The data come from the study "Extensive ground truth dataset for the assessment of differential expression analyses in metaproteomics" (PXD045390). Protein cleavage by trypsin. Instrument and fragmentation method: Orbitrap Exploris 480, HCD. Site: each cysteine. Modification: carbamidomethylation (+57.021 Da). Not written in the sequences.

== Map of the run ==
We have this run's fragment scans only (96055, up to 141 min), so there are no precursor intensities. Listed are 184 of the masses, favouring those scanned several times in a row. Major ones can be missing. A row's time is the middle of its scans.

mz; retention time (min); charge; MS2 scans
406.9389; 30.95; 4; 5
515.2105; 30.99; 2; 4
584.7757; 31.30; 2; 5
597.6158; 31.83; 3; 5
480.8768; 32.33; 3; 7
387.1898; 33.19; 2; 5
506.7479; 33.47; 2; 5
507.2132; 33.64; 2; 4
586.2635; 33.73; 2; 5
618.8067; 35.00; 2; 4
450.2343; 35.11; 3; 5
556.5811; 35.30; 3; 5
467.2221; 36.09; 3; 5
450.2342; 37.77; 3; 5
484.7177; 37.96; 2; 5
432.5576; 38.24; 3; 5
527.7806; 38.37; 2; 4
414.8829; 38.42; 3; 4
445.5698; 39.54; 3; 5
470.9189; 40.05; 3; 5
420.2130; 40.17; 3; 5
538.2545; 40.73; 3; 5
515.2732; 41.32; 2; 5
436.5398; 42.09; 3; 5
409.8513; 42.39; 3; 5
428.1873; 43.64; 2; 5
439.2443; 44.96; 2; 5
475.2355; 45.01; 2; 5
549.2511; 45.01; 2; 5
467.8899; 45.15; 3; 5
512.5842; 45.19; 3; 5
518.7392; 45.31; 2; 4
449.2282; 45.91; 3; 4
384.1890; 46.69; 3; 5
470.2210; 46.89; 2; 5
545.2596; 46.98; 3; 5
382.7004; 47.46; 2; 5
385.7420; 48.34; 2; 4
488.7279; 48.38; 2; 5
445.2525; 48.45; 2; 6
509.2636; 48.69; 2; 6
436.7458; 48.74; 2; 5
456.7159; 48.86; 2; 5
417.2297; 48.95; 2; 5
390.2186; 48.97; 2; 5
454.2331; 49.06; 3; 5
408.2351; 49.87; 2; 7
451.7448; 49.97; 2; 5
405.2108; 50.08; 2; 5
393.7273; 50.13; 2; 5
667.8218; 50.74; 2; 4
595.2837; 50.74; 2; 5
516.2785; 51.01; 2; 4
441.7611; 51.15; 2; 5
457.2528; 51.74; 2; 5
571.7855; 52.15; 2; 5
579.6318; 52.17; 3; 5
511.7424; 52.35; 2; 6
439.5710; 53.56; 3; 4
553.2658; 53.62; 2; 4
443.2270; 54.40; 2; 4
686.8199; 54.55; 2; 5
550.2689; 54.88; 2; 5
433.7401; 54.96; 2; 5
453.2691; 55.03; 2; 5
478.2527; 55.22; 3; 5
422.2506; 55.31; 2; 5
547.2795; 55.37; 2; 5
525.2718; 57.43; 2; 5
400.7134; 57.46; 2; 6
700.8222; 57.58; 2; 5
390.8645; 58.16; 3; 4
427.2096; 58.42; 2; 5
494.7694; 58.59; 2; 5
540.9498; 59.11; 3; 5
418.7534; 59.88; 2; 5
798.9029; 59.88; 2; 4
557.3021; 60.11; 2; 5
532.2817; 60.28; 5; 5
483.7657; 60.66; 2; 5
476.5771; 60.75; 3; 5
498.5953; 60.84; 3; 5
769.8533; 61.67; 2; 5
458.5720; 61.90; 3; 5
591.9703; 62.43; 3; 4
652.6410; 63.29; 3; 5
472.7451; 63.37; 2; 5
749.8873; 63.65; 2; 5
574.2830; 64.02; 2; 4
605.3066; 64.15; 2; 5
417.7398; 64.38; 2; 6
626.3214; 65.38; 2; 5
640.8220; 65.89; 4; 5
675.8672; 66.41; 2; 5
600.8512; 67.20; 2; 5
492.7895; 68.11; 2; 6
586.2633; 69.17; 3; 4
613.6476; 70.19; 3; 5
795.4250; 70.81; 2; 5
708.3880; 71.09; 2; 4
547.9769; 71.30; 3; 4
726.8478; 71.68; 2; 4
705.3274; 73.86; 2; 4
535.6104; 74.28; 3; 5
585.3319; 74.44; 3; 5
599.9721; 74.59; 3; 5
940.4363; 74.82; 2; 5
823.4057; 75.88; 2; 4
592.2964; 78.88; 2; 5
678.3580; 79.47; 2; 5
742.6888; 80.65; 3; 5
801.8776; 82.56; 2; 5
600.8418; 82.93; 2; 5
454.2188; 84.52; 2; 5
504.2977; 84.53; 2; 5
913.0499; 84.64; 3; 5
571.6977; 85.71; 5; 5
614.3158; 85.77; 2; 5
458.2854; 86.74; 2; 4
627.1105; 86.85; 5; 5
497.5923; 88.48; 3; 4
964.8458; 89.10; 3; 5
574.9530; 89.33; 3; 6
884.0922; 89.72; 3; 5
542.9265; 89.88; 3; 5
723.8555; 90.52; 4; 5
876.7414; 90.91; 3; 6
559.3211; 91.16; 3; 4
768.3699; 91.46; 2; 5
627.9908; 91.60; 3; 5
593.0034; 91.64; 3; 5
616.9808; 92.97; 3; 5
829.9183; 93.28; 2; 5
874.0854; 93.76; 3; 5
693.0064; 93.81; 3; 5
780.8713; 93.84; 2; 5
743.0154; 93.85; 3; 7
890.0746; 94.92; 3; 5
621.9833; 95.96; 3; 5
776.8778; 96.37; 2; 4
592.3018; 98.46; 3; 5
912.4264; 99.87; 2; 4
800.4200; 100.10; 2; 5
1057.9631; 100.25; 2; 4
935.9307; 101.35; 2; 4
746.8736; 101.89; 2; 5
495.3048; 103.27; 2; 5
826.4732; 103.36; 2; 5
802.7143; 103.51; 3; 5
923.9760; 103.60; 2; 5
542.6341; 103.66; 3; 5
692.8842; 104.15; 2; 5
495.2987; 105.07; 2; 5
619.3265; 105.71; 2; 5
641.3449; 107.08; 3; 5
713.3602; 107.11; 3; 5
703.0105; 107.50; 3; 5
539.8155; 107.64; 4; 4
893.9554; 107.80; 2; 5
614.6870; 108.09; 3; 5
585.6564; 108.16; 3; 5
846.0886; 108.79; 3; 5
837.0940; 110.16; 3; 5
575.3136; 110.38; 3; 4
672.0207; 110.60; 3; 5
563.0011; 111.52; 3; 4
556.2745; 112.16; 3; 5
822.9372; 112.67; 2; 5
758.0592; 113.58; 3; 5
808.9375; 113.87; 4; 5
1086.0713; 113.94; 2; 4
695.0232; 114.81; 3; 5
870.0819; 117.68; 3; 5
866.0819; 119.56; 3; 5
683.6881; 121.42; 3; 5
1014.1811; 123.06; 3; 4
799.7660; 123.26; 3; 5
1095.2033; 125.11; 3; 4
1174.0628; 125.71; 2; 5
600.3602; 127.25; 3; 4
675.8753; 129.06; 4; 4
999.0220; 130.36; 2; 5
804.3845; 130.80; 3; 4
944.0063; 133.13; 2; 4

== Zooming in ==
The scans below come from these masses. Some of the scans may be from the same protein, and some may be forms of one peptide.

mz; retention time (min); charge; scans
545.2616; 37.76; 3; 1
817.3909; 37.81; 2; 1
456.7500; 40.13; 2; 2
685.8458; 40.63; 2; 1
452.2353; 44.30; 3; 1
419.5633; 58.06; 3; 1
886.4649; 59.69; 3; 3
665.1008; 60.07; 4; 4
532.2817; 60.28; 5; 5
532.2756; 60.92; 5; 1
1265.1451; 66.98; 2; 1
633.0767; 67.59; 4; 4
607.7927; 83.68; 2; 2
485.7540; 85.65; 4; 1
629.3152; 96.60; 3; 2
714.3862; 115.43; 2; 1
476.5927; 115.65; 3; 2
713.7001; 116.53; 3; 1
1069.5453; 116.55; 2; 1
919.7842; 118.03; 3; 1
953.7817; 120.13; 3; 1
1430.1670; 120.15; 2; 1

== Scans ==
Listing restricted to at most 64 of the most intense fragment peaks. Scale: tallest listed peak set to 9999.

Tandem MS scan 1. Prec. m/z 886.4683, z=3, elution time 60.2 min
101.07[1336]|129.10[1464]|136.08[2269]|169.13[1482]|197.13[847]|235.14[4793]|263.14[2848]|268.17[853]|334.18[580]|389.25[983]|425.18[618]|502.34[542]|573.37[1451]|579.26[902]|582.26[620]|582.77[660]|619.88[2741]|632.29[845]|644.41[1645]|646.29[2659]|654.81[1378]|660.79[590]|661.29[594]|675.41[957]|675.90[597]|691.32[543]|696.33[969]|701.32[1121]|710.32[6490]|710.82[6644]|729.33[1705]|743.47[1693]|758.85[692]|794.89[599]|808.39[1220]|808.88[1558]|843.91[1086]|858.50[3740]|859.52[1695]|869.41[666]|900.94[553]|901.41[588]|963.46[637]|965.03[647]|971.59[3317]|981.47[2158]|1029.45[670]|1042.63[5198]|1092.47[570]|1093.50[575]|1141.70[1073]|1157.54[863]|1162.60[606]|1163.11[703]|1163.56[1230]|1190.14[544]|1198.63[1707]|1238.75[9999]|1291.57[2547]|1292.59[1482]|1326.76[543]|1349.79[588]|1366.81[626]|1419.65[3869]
Peptide call: VYAGSNHPHEAQQPVALDVAALNKK, probability 0.99
Annotated peaks: 101.07: Imm-Q, 129.10: y1-H2O, 136.08: Imm-Y, 169.13: int(PV-CO), 197.13: int(PV), 235.14: a2, 263.14: b2, 268.17: int(PVA), 334.18: b3, 389.25: y3, 502.34: y4, 573.37: y5, 582.26: b11²⁺, 582.77: b11²⁺ isotope, 619.88: y12²⁺, 644.41: y6, 646.29: b12²⁺, 691.32: int(PHEAQQ), 701.32: b13-H2O²⁺, 710.32: b13²⁺, 710.82: b13²⁺ isotope, 729.33: b7, 743.47: y7, 758.85: b14²⁺, 808.39: b15²⁺, 843.91: b16²⁺, 858.50: y8, 963.46: b9, 965.03: y18²⁺, 971.59: y9, 1042.63: y10, 1092.47: b10, 1141.70: y11, 1162.60: y22²⁺, 1238.75: y12, 1291.57: b12, 1349.79: y13-NH3, 1366.81: y13, 1419.65: b13

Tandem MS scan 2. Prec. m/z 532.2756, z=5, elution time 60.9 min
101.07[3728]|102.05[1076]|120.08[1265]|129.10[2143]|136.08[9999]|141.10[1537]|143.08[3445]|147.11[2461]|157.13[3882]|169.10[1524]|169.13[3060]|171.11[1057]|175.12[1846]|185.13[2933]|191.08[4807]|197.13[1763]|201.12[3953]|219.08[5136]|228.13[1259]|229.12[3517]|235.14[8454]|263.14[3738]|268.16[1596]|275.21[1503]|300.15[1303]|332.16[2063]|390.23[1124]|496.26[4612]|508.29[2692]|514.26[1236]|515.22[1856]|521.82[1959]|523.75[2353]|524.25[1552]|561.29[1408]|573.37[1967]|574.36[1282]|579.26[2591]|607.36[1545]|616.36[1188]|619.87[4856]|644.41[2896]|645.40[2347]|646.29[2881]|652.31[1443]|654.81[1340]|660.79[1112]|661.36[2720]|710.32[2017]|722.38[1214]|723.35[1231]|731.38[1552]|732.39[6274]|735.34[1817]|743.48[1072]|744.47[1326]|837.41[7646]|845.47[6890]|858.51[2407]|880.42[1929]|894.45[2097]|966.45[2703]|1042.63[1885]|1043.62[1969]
The same neutral mass as scan 1, in a different charge state. Recurring here: that scan's b12²⁺, b13²⁺, y5, y6, y7, y8, y10 and y12²⁺.
Peptide call: VYAGSNHPHEAQQPVALDVAALNKK, probability 0.90
Annotated peaks: 101.07: Imm-Q, 102.05: Imm-E, 129.10: y1-H2O, 136.08: Imm-Y, 147.11: y1, 235.14: a2, 263.14: b2, 268.16: int(PVA), 275.21: y2, 300.15: int(ALD), 521.82: y10²⁺, 573.37: y5, 619.87: y12²⁺, 644.41: y6, 646.29: b12²⁺, 710.32: b13²⁺, 743.48: y7, 858.51: y8, 1042.63: y10
Likely interfering peptide: VEDDVGYLR (2+), giving 175.12: y1, 229.12: b2, 508.29: y4, 722.38: y6, 837.41: y7, 966.45: y8

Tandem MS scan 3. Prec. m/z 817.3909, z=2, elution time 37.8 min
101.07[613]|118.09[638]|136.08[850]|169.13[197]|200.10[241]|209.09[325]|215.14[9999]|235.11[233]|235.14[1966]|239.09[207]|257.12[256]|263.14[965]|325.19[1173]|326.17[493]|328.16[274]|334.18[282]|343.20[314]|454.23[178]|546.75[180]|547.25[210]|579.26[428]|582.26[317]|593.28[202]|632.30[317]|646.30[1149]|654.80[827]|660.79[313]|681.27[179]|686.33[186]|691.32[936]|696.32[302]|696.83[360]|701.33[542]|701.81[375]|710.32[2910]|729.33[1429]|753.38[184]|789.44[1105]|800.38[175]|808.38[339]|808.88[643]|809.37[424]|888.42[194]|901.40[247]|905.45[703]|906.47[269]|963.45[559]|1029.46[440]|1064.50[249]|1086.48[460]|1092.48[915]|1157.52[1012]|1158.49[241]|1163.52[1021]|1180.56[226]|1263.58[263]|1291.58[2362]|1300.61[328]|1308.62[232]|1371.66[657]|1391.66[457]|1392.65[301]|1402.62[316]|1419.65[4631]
Against scan 2, the neutral mass is about 1023.57 Da lighter. Shared peaks include that scan's b2, b12²⁺ and b13²⁺.
Peptide call: VYAGSNHPHEAQQPV, probability 0.99
Annotated peaks: 101.07: Imm-Q, 118.09: y1, 136.08: Imm-Y, 200.10: int(AQ), 215.14: y2, 235.14: a2, 257.12: int(QQ), 263.14: b2, 325.19: y3-H2O, 326.17: y3-NH3, 328.16: int(AQQ), 334.18: b3, 343.20: y3, 454.23: y4-NH3, 546.75: b10²⁺, 582.26: b11²⁺, 646.30: b12²⁺, 686.33: y13²⁺, 691.32: int(PHEAQQ), 701.33: a7, 701.81: b13-NH3²⁺, 710.32: b13²⁺, 729.33: b7, 808.38: parent-H2O²⁺, 808.88: parent-NH3²⁺, 888.42: y8-NH3, 905.45: y8, 963.45: b9, 1092.48: b10, 1163.52: b11, 1263.58: a12, 1291.58: b12, 1300.61: y12, 1371.66: y13, 1402.62: b13-NH3, 1419.65: b13

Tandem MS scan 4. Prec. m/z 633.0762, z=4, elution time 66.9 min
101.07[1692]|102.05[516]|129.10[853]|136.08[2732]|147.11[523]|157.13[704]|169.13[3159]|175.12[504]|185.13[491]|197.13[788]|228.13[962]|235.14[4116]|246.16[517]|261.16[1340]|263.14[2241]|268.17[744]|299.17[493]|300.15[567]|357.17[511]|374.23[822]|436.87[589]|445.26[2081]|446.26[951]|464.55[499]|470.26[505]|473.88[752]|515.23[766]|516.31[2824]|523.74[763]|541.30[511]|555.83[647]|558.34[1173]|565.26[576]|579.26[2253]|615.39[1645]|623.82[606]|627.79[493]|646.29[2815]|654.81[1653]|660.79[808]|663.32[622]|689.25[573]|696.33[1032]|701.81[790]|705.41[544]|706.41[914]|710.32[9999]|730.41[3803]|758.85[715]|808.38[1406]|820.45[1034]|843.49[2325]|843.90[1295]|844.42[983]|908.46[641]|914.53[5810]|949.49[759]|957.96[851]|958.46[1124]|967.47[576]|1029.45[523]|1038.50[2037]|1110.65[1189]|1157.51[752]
Compared with scan 2, the neutral mass is about 128.07 Da lighter. The peaks in common include that scan's b2, b12²⁺, b13²⁺ and y1. Moved by the same mass, divided by the ion's charge: scan 2's y12²⁺ to 555.83 (y11²⁺ here).
Peptide call: VYAGSNHPHEAQQPVALDVAALNK, probability 0.99
Annotated peaks: 101.07: Imm-Q, 102.05: Imm-E, 129.10: y1-H2O, 136.08: Imm-Y, 147.11: y1, 157.13: int(AL-CO), 169.13: int(PV-CO), 185.13: int(AL), 197.13: int(PV), 228.13: int(LN), 235.14: a2, 261.16: y2, 263.14: b2, 268.17: int(PVA), 299.17: int(ALN), 300.15: int(ALD), 473.88: b13³⁺, 516.31: y5, 555.83: y11²⁺, 615.39: y6, 646.29: b12²⁺, 701.81: b13-NH3²⁺, 710.32: b13²⁺, 730.41: y7, 758.85: b14²⁺, 808.38: b15²⁺, 843.49: y8, 843.90: b16²⁺, 914.53: y9, 957.96: b18²⁺, 958.46: b18²⁺ isotope, 1110.65: y11

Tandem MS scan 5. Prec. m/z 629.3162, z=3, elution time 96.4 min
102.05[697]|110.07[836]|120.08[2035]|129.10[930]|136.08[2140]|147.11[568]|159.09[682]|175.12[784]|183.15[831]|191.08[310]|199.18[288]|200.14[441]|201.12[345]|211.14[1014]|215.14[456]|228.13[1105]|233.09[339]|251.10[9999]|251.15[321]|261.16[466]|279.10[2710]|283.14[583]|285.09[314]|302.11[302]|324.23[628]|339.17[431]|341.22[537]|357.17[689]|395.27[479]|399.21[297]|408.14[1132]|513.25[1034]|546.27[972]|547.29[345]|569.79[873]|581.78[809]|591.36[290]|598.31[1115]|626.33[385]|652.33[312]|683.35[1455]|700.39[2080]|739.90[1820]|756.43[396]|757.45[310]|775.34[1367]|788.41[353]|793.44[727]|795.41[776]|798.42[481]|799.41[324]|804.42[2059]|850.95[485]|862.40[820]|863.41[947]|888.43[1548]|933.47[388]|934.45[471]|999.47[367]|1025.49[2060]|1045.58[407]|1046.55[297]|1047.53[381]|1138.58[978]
Peptide call: no reliable match

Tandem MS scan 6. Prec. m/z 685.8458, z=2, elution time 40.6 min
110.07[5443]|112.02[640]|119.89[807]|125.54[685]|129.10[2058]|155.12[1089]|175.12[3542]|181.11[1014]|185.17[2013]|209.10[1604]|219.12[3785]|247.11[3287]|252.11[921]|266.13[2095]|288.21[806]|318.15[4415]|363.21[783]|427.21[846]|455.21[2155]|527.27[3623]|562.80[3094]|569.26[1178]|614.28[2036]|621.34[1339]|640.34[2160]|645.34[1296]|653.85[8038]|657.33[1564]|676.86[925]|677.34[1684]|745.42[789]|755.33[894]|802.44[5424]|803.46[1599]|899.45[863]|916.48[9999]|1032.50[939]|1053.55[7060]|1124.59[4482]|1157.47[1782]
Peptide call: M(+15.99)VAHNGEINTLR, probability 0.99
Annotated peaks: 110.07: Imm-H, 175.12: y1, 181.11: int(AH-CO), 209.10: int(AH), 219.12: a2, 247.11: b2, 252.11: int(HN), 288.21: y2, 318.15: b3, 427.21: a4, 455.21: b4, 527.27: y9²⁺, 562.80: y10²⁺, 569.26: b5, 653.85: parent-CH4SO²⁺, 677.34: parent-NH3²⁺, 745.42: y6, 755.33: b7, 802.44: y7, 899.45: y8-NH3, 916.48: y8, 1053.55: y9, 1124.59: y10

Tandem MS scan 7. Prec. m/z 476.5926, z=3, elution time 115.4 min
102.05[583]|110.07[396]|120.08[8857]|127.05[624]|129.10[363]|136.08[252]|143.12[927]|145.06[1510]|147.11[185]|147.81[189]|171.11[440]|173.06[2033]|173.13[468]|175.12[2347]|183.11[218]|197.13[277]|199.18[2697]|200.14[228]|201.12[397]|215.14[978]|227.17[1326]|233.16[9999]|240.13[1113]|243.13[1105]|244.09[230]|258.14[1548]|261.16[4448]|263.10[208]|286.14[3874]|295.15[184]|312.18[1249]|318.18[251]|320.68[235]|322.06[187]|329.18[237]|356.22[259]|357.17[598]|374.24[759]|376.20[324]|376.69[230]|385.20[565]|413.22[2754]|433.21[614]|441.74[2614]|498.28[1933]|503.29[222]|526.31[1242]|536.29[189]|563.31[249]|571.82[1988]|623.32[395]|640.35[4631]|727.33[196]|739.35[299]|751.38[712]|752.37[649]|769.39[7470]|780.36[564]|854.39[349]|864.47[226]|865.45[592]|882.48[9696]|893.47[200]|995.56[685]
Peptide call: DGLFILENLTHR, probability 0.99
Annotated peaks: 102.05: Imm-E, 110.07: Imm-H, 120.08: Imm-F, 143.12: int(GL-CO), 145.06: a2, 171.11: int(GL), 173.06: b2, 175.12: y1, 197.13: int(LT-H2O), 199.18: int(IL-CO), 215.14: int(LT), 227.17: int(IL), 233.16: int(LF-CO), 243.13: int(LE), 244.09: int(EN), 258.14: a3, 261.16: int(LF), 286.14: b3, 295.15: y2-NH3, 312.18: y2, 318.18: int(GLF), 320.68: y5²⁺, 329.18: int(NLT), 356.22: int(ILE), 357.17: int(LEN), 374.24: int(LFI), 376.20: y6-H2O²⁺, 376.69: y6-NH3²⁺, 385.20: y6²⁺, 413.22: y3, 433.21: b4, 441.74: y7²⁺, 498.28: y8²⁺, 526.31: y4, 563.31: y9-NH3²⁺, 571.82: y9²⁺, 623.32: y5-NH3, 640.35: y5, 751.38: y6-H2O, 752.37: y6-NH3, 769.39: y6, 864.47: y7-H2O, 865.45: y7-NH3, 882.48: y7, 995.56: y8

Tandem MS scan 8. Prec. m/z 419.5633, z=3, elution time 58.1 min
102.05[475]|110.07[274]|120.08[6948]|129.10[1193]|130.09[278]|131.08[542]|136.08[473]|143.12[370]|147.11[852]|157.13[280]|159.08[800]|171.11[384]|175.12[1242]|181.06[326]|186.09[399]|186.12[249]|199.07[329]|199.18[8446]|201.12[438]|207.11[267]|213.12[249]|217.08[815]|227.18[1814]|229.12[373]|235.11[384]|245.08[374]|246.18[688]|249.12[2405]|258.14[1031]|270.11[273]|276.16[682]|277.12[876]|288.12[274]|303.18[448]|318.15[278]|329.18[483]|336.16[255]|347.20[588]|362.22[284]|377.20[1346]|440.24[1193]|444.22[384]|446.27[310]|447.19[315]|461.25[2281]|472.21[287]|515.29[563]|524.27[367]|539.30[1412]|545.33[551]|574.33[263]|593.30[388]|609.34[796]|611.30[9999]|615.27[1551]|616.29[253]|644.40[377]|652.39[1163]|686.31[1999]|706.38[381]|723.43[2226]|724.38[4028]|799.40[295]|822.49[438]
Peptide call: FESAVALVHQR, probability 0.99
Annotated peaks: 102.05: Imm-E, 110.07: Imm-H, 120.08: Imm-F, 175.12: y1, 249.12: a2, 258.14: int(SAV), 270.11: int(ESA-H2O), 277.12: b2, 288.12: int(ESA), 303.18: y2, 336.16: a3, 362.22: y6²⁺, 440.24: y3, 539.30: y4, 652.39: y5, 723.43: y6, 822.49: y7
Likely interfering peptide: IISFTEK (2+), giving 147.11: y1, 227.18: b2, 276.16: y2, 377.20: y3, 524.27: y4, 611.30: y5, 724.38: y6

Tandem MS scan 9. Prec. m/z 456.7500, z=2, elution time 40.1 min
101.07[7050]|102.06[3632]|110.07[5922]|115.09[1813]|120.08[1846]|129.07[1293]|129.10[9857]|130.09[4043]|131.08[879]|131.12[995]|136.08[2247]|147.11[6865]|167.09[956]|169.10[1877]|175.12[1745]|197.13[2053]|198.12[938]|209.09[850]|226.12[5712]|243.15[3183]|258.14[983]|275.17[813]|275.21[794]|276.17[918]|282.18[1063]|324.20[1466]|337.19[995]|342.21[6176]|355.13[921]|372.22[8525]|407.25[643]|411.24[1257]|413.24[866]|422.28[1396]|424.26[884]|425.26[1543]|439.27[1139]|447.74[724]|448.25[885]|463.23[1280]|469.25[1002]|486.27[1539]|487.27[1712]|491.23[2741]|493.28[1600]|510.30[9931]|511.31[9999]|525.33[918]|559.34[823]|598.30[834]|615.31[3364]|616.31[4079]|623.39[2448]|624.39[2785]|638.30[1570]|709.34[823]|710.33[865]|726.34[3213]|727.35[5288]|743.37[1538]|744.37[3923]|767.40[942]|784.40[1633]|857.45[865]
Peptide call: (-17.03)-QIEHFKK, probability 0.99
Annotated peaks: 101.07: Imm-Q, 102.06: Imm-E, 110.07: Imm-H, 120.08: Imm-F, 129.10: y1-H2O, 130.09: y1-NH3, 147.11: y1, 197.13: a2, 275.21: y2, 422.28: y3, 447.74: parent-H2O²⁺, 463.23: a4, 491.23: b4, 559.34: y4, 638.30: b5
Likely interfering peptide: NKVPALQENPQK (3+), giving 243.15: b2, 275.17: y2, 342.21: b3, 372.22: y3, 439.27: b4, 486.27: y4, 510.30: b5, 615.31: y5, 623.39: b6, 743.37: y6

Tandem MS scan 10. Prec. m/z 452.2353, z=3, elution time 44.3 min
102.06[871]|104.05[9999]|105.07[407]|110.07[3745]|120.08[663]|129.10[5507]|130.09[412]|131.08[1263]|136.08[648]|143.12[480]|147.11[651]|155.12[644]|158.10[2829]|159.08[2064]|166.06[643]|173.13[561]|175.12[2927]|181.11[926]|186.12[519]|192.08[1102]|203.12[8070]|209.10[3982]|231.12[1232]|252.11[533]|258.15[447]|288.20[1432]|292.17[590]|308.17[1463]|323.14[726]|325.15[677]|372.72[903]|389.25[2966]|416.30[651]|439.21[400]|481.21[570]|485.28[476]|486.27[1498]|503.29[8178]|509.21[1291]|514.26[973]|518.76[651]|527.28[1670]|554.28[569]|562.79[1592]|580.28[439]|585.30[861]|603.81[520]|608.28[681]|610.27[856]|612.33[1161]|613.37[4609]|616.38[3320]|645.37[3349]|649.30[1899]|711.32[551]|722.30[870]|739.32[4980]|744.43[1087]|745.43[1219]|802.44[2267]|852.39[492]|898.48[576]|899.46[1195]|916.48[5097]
Compared with scan 6, this peptide measures about 15.99 Da lighter. Shared peaks include scan 6's y1, y2, y7, y8, y9²⁺ and y10²⁺. Moved by the same mass: scan 6's b2 to 231.12, b4 to 439.21, b7 to 739.32.
Peptide call: MVAHNGEINTLR, probability 0.99
Annotated peaks: 102.06: Imm-E, 104.05: Imm-M, 110.07: Imm-H, 175.12: y1, 181.11: int(AH-CO), 186.12: y3-H2O²⁺, 203.12: a2, 209.10: int(AH), 231.12: b2, 252.11: int(HN), 288.20: y2, 308.17: int(VAH), 323.14: int(AHN), 389.25: y3, 439.21: b4, 485.28: y4-H2O, 486.27: y4-NH3, 503.29: y4, 518.76: y9-NH3²⁺, 527.28: y9²⁺, 554.28: y10-NH3²⁺, 562.79: y10²⁺, 603.81: y11-NH3²⁺, 610.27: b6, 612.33: y11²⁺, 616.38: y5, 711.32: a7, 722.30: b7-NH3, 739.32: b7, 802.44: y7, 898.48: y8-H2O, 899.46: y8-NH3, 916.48: y8

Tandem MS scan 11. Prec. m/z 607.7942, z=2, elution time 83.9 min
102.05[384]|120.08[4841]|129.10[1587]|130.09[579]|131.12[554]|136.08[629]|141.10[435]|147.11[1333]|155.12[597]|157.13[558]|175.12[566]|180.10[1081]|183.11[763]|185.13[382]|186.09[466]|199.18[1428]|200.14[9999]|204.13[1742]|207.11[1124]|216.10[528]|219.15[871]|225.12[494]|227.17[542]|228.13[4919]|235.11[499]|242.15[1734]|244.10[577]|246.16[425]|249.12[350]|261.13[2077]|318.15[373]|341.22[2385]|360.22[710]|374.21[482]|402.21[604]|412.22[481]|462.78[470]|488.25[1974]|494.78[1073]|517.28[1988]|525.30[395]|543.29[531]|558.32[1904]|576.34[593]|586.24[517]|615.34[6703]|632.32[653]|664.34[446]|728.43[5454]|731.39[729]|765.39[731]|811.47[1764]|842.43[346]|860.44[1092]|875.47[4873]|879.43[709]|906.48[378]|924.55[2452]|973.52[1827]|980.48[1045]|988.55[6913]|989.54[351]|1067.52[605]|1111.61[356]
Peptide call: FSTNTFPSWK, probability 0.99
Annotated peaks: 120.08: Imm-F, 129.10: y1-H2O, 130.09: y1-NH3, 147.11: y1, 207.11: a2, 235.11: b2, 318.15: b3-H2O, 517.28: y4, 664.34: y5, 765.39: y6, 879.43: y7, 980.48: y8, 1067.52: y9
Likely interfering peptide: NILM(+15.99)IGPTGVGK (2+), giving 204.13: y2, 228.13: b2, 341.22: b3, 360.22: y4, 488.25: b4, 558.32: y6, 615.34: y7, 728.43: y8, 875.47: y9, 988.55: y10

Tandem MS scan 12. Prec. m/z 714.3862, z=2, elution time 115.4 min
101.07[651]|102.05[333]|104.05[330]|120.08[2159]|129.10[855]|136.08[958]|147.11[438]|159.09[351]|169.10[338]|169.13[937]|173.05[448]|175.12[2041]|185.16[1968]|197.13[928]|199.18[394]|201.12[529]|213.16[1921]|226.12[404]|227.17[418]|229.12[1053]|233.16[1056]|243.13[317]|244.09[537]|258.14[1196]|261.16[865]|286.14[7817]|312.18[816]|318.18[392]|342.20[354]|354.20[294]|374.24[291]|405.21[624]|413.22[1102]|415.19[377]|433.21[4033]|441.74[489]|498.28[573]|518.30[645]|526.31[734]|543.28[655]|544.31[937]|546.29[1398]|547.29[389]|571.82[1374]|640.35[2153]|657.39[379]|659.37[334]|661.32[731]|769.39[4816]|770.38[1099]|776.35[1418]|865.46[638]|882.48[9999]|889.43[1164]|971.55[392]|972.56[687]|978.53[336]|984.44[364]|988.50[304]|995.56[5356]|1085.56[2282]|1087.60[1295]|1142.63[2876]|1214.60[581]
Same neutral mass as scan 7, at another charge and at about the same time. Recurring here: scan 7's y4, y5, y6, y7, y7²⁺, y8, y8²⁺ and y9²⁺.
Peptide call: DGLFILENLTHR, probability 0.99
Annotated peaks: 102.05: Imm-E, 120.08: Imm-F, 173.05: b2, 175.12: y1, 199.18: int(IL-CO), 227.17: int(IL), 233.16: int(LF-CO), 243.13: int(LE), 244.09: int(EN), 258.14: a3, 261.16: int(LF), 286.14: b3, 312.18: y2, 318.18: int(GLF), 374.24: int(LFI), 405.21: a4, 413.22: y3, 415.19: b4-H2O, 433.21: b4, 441.74: y7²⁺, 498.28: y8²⁺, 518.30: a5, 526.31: y4, 546.29: b5, 571.82: y9²⁺, 640.35: y5, 659.37: b6, 769.39: y6, 865.46: y7-NH3, 882.48: y7, 978.53: y8-NH3, 995.56: y8, 1142.63: y9

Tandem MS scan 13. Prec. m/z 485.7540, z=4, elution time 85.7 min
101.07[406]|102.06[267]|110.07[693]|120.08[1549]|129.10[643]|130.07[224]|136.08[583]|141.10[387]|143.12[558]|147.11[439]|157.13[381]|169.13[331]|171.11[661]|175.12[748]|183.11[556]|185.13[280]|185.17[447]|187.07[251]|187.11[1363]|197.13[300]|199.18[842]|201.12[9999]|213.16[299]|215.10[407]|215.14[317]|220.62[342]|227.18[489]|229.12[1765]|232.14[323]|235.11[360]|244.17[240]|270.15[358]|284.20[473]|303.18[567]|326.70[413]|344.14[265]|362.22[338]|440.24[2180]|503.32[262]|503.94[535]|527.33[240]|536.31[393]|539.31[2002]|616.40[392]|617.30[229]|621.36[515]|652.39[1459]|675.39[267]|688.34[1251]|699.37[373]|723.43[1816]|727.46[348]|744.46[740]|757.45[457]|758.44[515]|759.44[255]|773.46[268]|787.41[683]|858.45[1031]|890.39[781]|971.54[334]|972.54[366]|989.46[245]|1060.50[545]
Against scan 8, this peptide measures about 683.32 Da heavier. The peaks in common include that scan's y1, y2, y3, y4, y5, y6 and y6²⁺.
Peptide call: DLSDPRFESAVALVHQR, probability 0.99
Annotated peaks: 101.07: Imm-Q, 102.06: Imm-E, 110.07: Imm-H, 120.08: Imm-F, 143.12: int(AV-CO), 157.13: int(AL-CO), 171.11: int(AV), 175.12: y1, 185.13: int(AL), 185.17: int(LV-CO), 201.12: a2, 213.16: int(LV), 220.62: y3²⁺, 229.12: b2, 270.15: y4²⁺, 284.20: int(VAL), 303.18: y2, 326.70: y5²⁺, 362.22: y6²⁺, 440.24: y3, 503.94: y13³⁺, 539.31: y4, 617.30: int(PRFES), 652.39: y5, 688.34: int(PRFESA), 723.43: y6

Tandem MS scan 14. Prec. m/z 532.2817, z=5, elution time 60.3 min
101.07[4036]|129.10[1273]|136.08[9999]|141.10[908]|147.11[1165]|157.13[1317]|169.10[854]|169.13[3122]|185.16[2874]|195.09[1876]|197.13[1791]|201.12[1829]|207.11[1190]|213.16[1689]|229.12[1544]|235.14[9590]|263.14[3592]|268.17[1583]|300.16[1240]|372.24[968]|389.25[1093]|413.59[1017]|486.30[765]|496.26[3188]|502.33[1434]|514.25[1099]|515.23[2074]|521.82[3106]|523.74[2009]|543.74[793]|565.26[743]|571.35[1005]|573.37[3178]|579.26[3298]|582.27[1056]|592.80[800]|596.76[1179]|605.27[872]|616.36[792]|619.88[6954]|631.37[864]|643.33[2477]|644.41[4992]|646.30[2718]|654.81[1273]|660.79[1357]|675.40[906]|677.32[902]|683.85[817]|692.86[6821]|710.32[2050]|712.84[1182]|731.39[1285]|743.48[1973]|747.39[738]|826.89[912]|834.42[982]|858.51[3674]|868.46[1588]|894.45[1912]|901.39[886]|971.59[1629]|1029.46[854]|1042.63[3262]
The same neutral mass as scan 1, at another charge and at about the same time. Recurring here: that scan's y4, y5, y6, y7, y8, y9, y10 and y12²⁺.
Peptide call: VYAGSNHPHEAQQPVALDVAALNKK, probability 0.99
Annotated peaks: 101.07: Imm-Q, 129.10: y1-H2O, 136.08: Imm-Y, 147.11: y1, 169.13: int(PV-CO), 197.13: int(PV), 201.12: int(LD-CO), 229.12: int(LD), 235.14: a2, 263.14: b2, 268.17: int(PVA), 300.16: int(ALD), 372.24: y7²⁺, 389.25: y3, 413.59: y12³⁺, 486.30: y9²⁺, 502.33: y4, 521.82: y10²⁺, 571.35: y11²⁺, 573.37: y5, 582.27: b11²⁺, 619.88: y12²⁺, 644.41: y6, 646.30: b12²⁺, 675.40: y13-NH3²⁺, 710.32: b13²⁺, 743.48: y7, 858.51: y8, 971.59: y9, 1042.63: y10

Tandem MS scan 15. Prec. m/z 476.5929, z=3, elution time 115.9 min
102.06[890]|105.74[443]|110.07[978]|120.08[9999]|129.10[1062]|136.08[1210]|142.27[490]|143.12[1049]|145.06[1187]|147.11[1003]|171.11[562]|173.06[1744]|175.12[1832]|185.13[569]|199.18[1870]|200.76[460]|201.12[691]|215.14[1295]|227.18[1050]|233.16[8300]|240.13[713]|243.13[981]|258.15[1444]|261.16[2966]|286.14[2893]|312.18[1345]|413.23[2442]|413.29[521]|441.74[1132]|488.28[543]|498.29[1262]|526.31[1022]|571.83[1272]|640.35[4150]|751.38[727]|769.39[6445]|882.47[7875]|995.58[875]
Same precursor as scan 7 and at about the same time. Recurring here: that scan's y4, y5, y6, y7, y7²⁺, y8, y8²⁺ and y9²⁺.
Peptide call: DGLFILENLTHR, probability 0.99
Annotated peaks: 102.06: Imm-E, 110.07: Imm-H, 120.08: Imm-F, 143.12: int(GL-CO), 145.06: a2, 171.11: int(GL), 173.06: b2, 175.12: y1, 199.18: int(IL-CO), 215.14: int(LT), 227.18: int(IL), 233.16: int(LF-CO), 243.13: int(LE), 258.15: a3, 261.16: int(LF), 286.14: b3, 312.18: y2, 413.23: y3, 441.74: y7²⁺, 498.29: y8²⁺, 526.31: y4, 571.83: y9²⁺, 640.35: y5, 751.38: y6-H2O, 769.39: y6, 882.47: y7, 995.58: y8

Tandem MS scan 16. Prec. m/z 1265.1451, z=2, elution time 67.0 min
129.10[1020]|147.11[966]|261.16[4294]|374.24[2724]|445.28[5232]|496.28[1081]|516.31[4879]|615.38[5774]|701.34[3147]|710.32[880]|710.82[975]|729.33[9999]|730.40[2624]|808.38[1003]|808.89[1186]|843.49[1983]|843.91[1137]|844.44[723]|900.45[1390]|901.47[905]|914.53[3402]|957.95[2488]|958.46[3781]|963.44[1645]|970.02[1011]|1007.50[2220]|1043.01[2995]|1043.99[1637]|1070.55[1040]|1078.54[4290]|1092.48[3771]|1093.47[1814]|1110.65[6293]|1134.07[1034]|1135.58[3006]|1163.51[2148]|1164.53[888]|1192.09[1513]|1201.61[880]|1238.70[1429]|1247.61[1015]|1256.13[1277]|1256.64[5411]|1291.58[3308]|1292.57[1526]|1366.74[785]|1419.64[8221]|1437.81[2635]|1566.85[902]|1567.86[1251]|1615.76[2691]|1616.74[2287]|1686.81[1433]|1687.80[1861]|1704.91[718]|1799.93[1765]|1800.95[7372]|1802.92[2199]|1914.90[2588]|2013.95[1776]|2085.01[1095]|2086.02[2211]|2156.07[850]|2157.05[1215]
Same neutral mass as scan 4, in a different charge state and at about the same time. Shared peaks include scan 4's y1, y2, y5, y6, y7, y8, y9 and y11.
Peptide call: VYAGSNHPHEAQQPVALDVAALNK, probability 0.99
Annotated peaks: 129.10: y1-H2O, 147.11: y1, 261.16: y2, 374.24: y3, 445.28: y4, 496.28: int(PVALD), 516.31: y5, 615.38: y6, 701.34: a7, 710.32: b13²⁺, 710.82: b13²⁺ isotope, 729.33: b7, 730.40: y7, 808.38: b15²⁺, 808.89: b15²⁺ isotope, 843.49: y8, 843.91: b16²⁺, 900.45: b17²⁺, 914.53: y9, 957.95: b18²⁺, 958.46: b18²⁺ isotope, 963.44: b9, 1007.50: b19²⁺, 1043.01: b20²⁺, 1078.54: b21²⁺, 1092.48: b10, 1110.65: y11, 1134.07: y22²⁺, 1163.51: b11, 1192.09: b23²⁺, 1238.70: y12, 1256.13: parent-H2O²⁺, 1256.64: parent-NH3²⁺, 1291.58: b12, 1419.64: b13, 1437.81: y14, 1566.85: y15, 1567.86: y15 isotope, 1615.76: b15, 1686.81: b16, 1687.80: b16 isotope, 1800.95: y17, 1914.90: b18, 2013.95: b19, 2085.01: b20, 2086.02: b20 isotope, 2156.07: b21

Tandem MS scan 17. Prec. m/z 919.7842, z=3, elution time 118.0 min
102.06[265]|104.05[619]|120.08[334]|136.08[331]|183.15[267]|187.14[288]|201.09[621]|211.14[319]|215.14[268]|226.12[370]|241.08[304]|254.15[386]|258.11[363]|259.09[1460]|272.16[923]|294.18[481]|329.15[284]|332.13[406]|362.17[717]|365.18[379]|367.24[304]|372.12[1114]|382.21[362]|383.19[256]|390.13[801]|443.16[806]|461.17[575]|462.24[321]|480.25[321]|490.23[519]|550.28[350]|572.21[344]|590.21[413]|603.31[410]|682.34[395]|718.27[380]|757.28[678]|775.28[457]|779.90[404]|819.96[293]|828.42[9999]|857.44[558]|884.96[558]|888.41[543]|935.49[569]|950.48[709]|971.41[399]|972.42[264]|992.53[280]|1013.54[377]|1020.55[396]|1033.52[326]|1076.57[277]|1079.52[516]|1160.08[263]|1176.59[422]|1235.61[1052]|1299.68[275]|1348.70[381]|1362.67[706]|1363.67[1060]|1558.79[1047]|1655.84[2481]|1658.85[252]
Peptide call: EEMAEQGITLPPVGEYGVGHIFMPR, probability 0.99
Annotated peaks: 102.06: a1, 104.05: Imm-M, 120.08: Imm-F, 136.08: Imm-Y, 183.15: int(LP-CO), 187.14: int(IT-CO), 201.09: int(AE), 211.14: int(LP), 215.14: int(IT), 241.08: b2-H2O, 254.15: int(PVG), 258.11: int(EQ), 259.09: b2, 294.18: int(PPV), 329.15: int(AEQ), 332.13: int(EMA), 372.12: b3-H2O, 383.19: int(PVGE), 390.13: b3, 443.16: b4-H2O, 461.17: b4, 480.25: int(PPVGE), 550.28: y4, 572.21: b5-H2O, 590.21: b5, 718.27: b6, 757.28: b7-H2O, 775.28: b7, 779.90: y14²⁺, 828.42: y15²⁺, 857.44: y7, 884.96: y16²⁺, 935.49: y17²⁺, 971.41: b9-H2O, 1013.54: y9, 1020.55: y19²⁺, 1176.59: y10, 1362.67: y12, 1363.67: y12 isotope, 1558.79: y14, 1655.84: y15

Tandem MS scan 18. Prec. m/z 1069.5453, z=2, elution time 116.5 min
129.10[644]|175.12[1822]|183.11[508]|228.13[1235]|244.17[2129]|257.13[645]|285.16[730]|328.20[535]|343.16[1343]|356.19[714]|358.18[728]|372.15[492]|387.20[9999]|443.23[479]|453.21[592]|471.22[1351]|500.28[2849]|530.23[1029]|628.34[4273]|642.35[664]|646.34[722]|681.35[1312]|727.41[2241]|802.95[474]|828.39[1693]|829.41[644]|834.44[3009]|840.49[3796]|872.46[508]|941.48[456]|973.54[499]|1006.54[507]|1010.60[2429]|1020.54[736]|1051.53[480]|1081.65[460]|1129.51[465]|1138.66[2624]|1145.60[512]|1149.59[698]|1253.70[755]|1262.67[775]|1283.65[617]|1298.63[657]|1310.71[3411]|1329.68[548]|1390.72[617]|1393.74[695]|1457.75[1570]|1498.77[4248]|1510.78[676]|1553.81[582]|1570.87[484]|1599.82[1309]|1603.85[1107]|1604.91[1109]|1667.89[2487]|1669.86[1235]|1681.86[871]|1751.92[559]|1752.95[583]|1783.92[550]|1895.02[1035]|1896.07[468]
Peptide call: GAVGADPLM(+15.99)GDGAGILVQIPDR, probability 0.99
Annotated peaks: 175.12: y1, 228.13: b3, 285.16: b4, 328.20: a5, 343.16: int(VGAD), 356.19: b5, 358.18: int(PLM(+15.99)), 387.20: y3, 453.21: b6-H2O, 471.22: b6, 500.28: y4, 530.23: int(PLM(+15.99)GD), 628.34: y5, 681.35: b8, 727.41: y6, 828.39: b9, 834.44: y16²⁺, 840.49: y7, 1010.60: y9, 1081.65: y10, 1138.66: y11, 1253.70: y12, 1298.63: b15, 1310.71: y13, 1393.74: y14-CH4SO, 1457.75: y14, 1510.78: b17, 1553.81: y15-NH3, 1667.89: y16, 1751.92: b19

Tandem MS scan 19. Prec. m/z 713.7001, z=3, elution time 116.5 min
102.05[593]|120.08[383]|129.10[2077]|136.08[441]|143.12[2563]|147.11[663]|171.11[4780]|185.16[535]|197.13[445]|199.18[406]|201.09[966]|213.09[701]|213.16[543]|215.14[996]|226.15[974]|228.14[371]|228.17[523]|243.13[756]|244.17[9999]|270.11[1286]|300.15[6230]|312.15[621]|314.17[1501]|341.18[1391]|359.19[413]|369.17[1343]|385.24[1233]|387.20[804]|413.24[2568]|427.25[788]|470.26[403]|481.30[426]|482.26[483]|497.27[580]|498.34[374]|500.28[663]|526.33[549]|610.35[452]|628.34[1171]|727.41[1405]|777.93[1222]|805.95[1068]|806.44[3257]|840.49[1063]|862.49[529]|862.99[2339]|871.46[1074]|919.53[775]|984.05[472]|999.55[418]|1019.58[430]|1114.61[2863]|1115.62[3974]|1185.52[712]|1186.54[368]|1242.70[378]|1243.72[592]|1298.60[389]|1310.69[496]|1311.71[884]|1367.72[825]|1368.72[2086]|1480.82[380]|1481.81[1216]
Peptide call: GAVGADPLM(+15.99)GDGAGILVQIPDR selected as M+1, probability 0.90
Annotated peaks: 228.14: b3, 387.20: y3, 500.28: y4, 628.34: y5, 727.41: y6, 840.49: y7, 1185.52: b14, 1298.60: b15

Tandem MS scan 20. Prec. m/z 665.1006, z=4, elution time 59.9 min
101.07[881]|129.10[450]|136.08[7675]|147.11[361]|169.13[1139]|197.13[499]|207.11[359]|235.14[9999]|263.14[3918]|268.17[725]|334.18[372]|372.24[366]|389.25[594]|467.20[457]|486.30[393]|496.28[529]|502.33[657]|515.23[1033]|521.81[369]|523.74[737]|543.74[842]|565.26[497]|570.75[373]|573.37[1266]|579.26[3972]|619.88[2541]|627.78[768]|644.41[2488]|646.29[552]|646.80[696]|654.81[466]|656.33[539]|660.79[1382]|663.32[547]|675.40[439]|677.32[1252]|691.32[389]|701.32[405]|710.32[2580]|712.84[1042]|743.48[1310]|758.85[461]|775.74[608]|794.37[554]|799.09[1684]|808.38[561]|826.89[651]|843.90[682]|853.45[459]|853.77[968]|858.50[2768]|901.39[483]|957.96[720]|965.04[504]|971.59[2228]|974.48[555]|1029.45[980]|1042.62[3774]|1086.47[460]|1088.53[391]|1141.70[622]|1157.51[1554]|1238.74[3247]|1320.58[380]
The same neutral mass as scan 14, at another charge and at about the same time. Recurring here: scan 14's y7, y7²⁺, y8, y9, y9²⁺, y10, y10²⁺ and y12²⁺.
Peptide call: VYAGSNHPHEAQQPVALDVAALNKK, probability 0.99
Annotated peaks: 101.07: Imm-Q, 129.10: y1-H2O, 136.08: Imm-Y, 147.11: y1, 169.13: int(PV-CO), 197.13: int(PV), 235.14: a2, 263.14: b2, 268.17: int(PVA), 334.18: b3, 372.24: y7²⁺, 389.25: y3, 486.30: y9²⁺, 496.28: int(PVALD), 502.33: y4, 521.81: y10²⁺, 573.37: y5, 619.88: y12²⁺, 644.41: y6, 646.29: b12²⁺, 646.80: b12²⁺ isotope, 675.40: y13-NH3²⁺, 691.32: int(PHEAQQ), 701.32: b13-H2O²⁺, 710.32: b13²⁺, 743.48: y7, 758.85: b14²⁺, 799.09: y23³⁺, 808.38: b15²⁺, 843.90: b16²⁺, 853.45: y24³⁺, 858.50: y8, 957.96: b18²⁺, 965.04: y18²⁺, 971.59: y9, 1042.62: y10, 1141.70: y11, 1238.74: y12

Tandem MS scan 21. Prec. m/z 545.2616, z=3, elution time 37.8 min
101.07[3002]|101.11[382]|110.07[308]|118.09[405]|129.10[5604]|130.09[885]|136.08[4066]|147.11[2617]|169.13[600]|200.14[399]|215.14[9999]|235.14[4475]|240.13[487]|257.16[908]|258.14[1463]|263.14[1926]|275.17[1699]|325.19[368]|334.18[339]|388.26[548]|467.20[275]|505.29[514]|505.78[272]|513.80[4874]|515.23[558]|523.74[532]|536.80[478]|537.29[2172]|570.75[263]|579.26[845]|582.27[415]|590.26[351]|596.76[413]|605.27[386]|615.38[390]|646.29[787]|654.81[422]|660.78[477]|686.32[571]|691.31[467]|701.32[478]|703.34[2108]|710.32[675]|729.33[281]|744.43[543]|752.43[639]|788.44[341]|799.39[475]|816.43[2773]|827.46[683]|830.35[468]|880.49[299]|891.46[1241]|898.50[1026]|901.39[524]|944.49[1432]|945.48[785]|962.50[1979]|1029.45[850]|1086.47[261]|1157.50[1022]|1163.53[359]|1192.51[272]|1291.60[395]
Same neutral mass as scan 3, in a different charge state and at about the same time. The peaks in common include scan 3's b11, b11²⁺, b12, b12²⁺, b13²⁺, y1, y2 and y13²⁺.
Peptide call: VYAGSNHPHEAQQPV, probability 0.99
Annotated peaks: 101.07: Imm-Q, 110.07: Imm-H, 118.09: y1, 136.08: Imm-Y, 215.14: y2, 235.14: a2, 263.14: b2, 325.19: y3-H2O, 334.18: b3, 582.27: b11²⁺, 646.29: b12²⁺, 686.32: y13²⁺, 691.31: int(PHEAQQ), 701.32: b13-H2O²⁺, 710.32: b13²⁺, 729.33: b7, 1163.53: b11, 1291.60: b12

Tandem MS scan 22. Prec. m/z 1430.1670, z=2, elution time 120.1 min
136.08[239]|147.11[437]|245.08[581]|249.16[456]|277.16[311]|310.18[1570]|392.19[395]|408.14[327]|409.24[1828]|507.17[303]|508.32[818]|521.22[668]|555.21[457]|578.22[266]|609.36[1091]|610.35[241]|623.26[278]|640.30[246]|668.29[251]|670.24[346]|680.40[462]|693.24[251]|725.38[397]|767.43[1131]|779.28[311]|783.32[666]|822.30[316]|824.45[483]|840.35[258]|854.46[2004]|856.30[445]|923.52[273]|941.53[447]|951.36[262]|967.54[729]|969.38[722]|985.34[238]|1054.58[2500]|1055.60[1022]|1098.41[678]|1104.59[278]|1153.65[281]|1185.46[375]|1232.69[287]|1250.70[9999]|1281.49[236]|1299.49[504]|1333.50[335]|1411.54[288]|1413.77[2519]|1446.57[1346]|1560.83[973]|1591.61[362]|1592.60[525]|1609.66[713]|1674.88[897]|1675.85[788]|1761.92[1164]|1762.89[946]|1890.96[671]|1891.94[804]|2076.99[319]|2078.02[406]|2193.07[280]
Peptide call: IYDEFDGEESNFYPVSLSSATVVYK, probability 0.99
Annotated peaks: 136.08: Imm-Y, 147.11: y1, 245.08: int(DE), 249.16: a2, 277.16: b2, 310.18: y2, 392.19: b3, 408.14: int(YDE), 409.24: y3, 507.17: int(DEFD), 508.32: y4, 521.22: b4, 555.21: int(YDEF), 609.36: y5, 640.30: a5, 668.29: b5, 680.40: y6, 767.43: y7, 783.32: b6, 840.35: b7, 854.46: y8, 951.36: b8-H2O, 967.54: y9, 969.38: b8, 1054.58: y10, 1098.41: b9, 1153.65: y11, 1185.46: b10, 1232.69: y12-H2O, 1250.70: y12, 1281.49: b11-H2O, 1299.49: b11, 1413.77: y13, 1446.57: b12, 1560.83: y14, 1591.61: b13-H2O, 1592.60: b13-NH3, 1609.66: b13, 1674.88: y15, 1761.92: y16, 1890.96: y17, 2076.99: y19

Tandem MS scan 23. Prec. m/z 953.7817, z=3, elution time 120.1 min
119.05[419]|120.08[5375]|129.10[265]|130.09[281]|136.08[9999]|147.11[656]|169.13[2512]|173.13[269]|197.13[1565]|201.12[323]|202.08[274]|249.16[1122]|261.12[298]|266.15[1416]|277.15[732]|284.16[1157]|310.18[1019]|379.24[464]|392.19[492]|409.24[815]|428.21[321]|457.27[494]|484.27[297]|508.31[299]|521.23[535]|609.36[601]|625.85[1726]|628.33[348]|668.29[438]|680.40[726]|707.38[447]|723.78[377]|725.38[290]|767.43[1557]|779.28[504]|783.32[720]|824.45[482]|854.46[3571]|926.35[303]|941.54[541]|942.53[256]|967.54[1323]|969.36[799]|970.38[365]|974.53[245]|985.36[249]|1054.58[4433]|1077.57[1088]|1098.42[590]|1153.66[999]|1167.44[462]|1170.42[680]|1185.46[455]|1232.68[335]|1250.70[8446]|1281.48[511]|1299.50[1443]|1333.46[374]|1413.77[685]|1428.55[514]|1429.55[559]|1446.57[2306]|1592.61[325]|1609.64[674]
Same neutral mass as scan 22, at another charge and at about the same time. The peaks in common include scan 22's y6, y7, y8, y9, y10, y11, y12 and y13.
Peptide call: IYDEFDGEESNFYPVSLSSATVVYK, probability 0.99
Annotated peaks: 120.08: Imm-F, 129.10: y1-H2O, 130.09: y1-NH3, 136.08: Imm-Y, 147.11: y1, 169.13: int(PV-CO), 173.13: int(SL-CO), 197.13: int(PV), 201.12: int(SL), 202.08: int(SN), 249.16: a2, 261.12: int(YP), 266.15: int(PVS-H2O), 277.15: b2, 284.16: int(PVS), 310.18: y2, 409.24: y3, 484.27: y9²⁺, 508.31: y4, 521.23: b4, 609.36: y5, 625.85: y12²⁺, 668.29: b5, 680.40: y6, 707.38: y13²⁺, 767.43: y7, 783.32: b6, 854.46: y8, 967.54: y9, 1054.58: y10, 1098.42: b9, 1153.66: y11, 1167.44: b10-H2O, 1185.46: b10, 1232.68: y12-H2O, 1250.70: y12, 1281.48: b11-H2O, 1299.50: b11, 1413.77: y13, 1428.55: b12-H2O, 1429.55: b12-NH3, 1446.57: b12, 1592.61: b13-NH3, 1609.64: b13

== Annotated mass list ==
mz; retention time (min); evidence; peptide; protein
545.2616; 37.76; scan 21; VYAGSNHPHEAQQPV; rplM
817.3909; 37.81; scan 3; VYAGSNHPHEAQQPV; rplM
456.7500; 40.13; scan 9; (-17.03)-QIEHFKK; gltB
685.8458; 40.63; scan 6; M(+15.99)VAHNGEINTLR; gltB
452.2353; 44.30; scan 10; MVAHNGEINTLR; gltB
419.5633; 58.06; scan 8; FESAVALVHQR; gltB
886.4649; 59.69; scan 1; VYAGSNHPHEAQQPVALDVAALNKK; rplM
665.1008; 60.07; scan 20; VYAGSNHPHEAQQPVALDVAALNKK; rplM
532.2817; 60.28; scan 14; VYAGSNHPHEAQQPVALDVAALNKK; rplM
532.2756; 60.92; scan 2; VYAGSNHPHEAQQPVALDVAALNKK; rplM
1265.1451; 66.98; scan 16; VYAGSNHPHEAQQPVALDVAALNK; rplM
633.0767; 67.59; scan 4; VYAGSNHPHEAQQPVALDVAALNK; rplM
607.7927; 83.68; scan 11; FSTNTFPSWK; gltB
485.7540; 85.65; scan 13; DLSDPRFESAVALVHQR; gltB
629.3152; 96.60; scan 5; not assigned; -
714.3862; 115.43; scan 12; DGLFILENLTHR; gltB
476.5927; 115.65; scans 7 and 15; DGLFILENLTHR; gltB
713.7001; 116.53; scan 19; GAVGADPLM(+15.99)GDGAGILVQIPDR selected as M+1; gltB
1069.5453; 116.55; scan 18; GAVGADPLM(+15.99)GDGAGILVQIPDR; gltB
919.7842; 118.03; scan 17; EEMAEQGITLPPVGEYGVGHIFMPR; gltB
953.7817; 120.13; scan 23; IYDEFDGEESNFYPVSLSSATVVYK; gltB
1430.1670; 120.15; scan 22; IYDEFDGEESNFYPVSLSSATVVYK; gltB

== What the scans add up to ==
- Scans 1, 2, 3, 4, 14, 16, 20 and 21: 3 peptides of Large ribosomal subunit protein uL13 (rplM, Q1MIP2, Rhizobium johnstonii). These scans cover residues 125-149 of its 154 residues.
- Scans 6, 7, 8, 9, 10, 11, 12, 13, 15, 17, 18, 19, 22 and 23: 9 peptides of Glutamate synthase [NADPH] large chain (gltB, Q1MBV9, Rhizobium johnstonii). These scans cover residues 65-98, 102-126, 130-136, 207-231, 245-271 and 278-289 of its 1573 residues.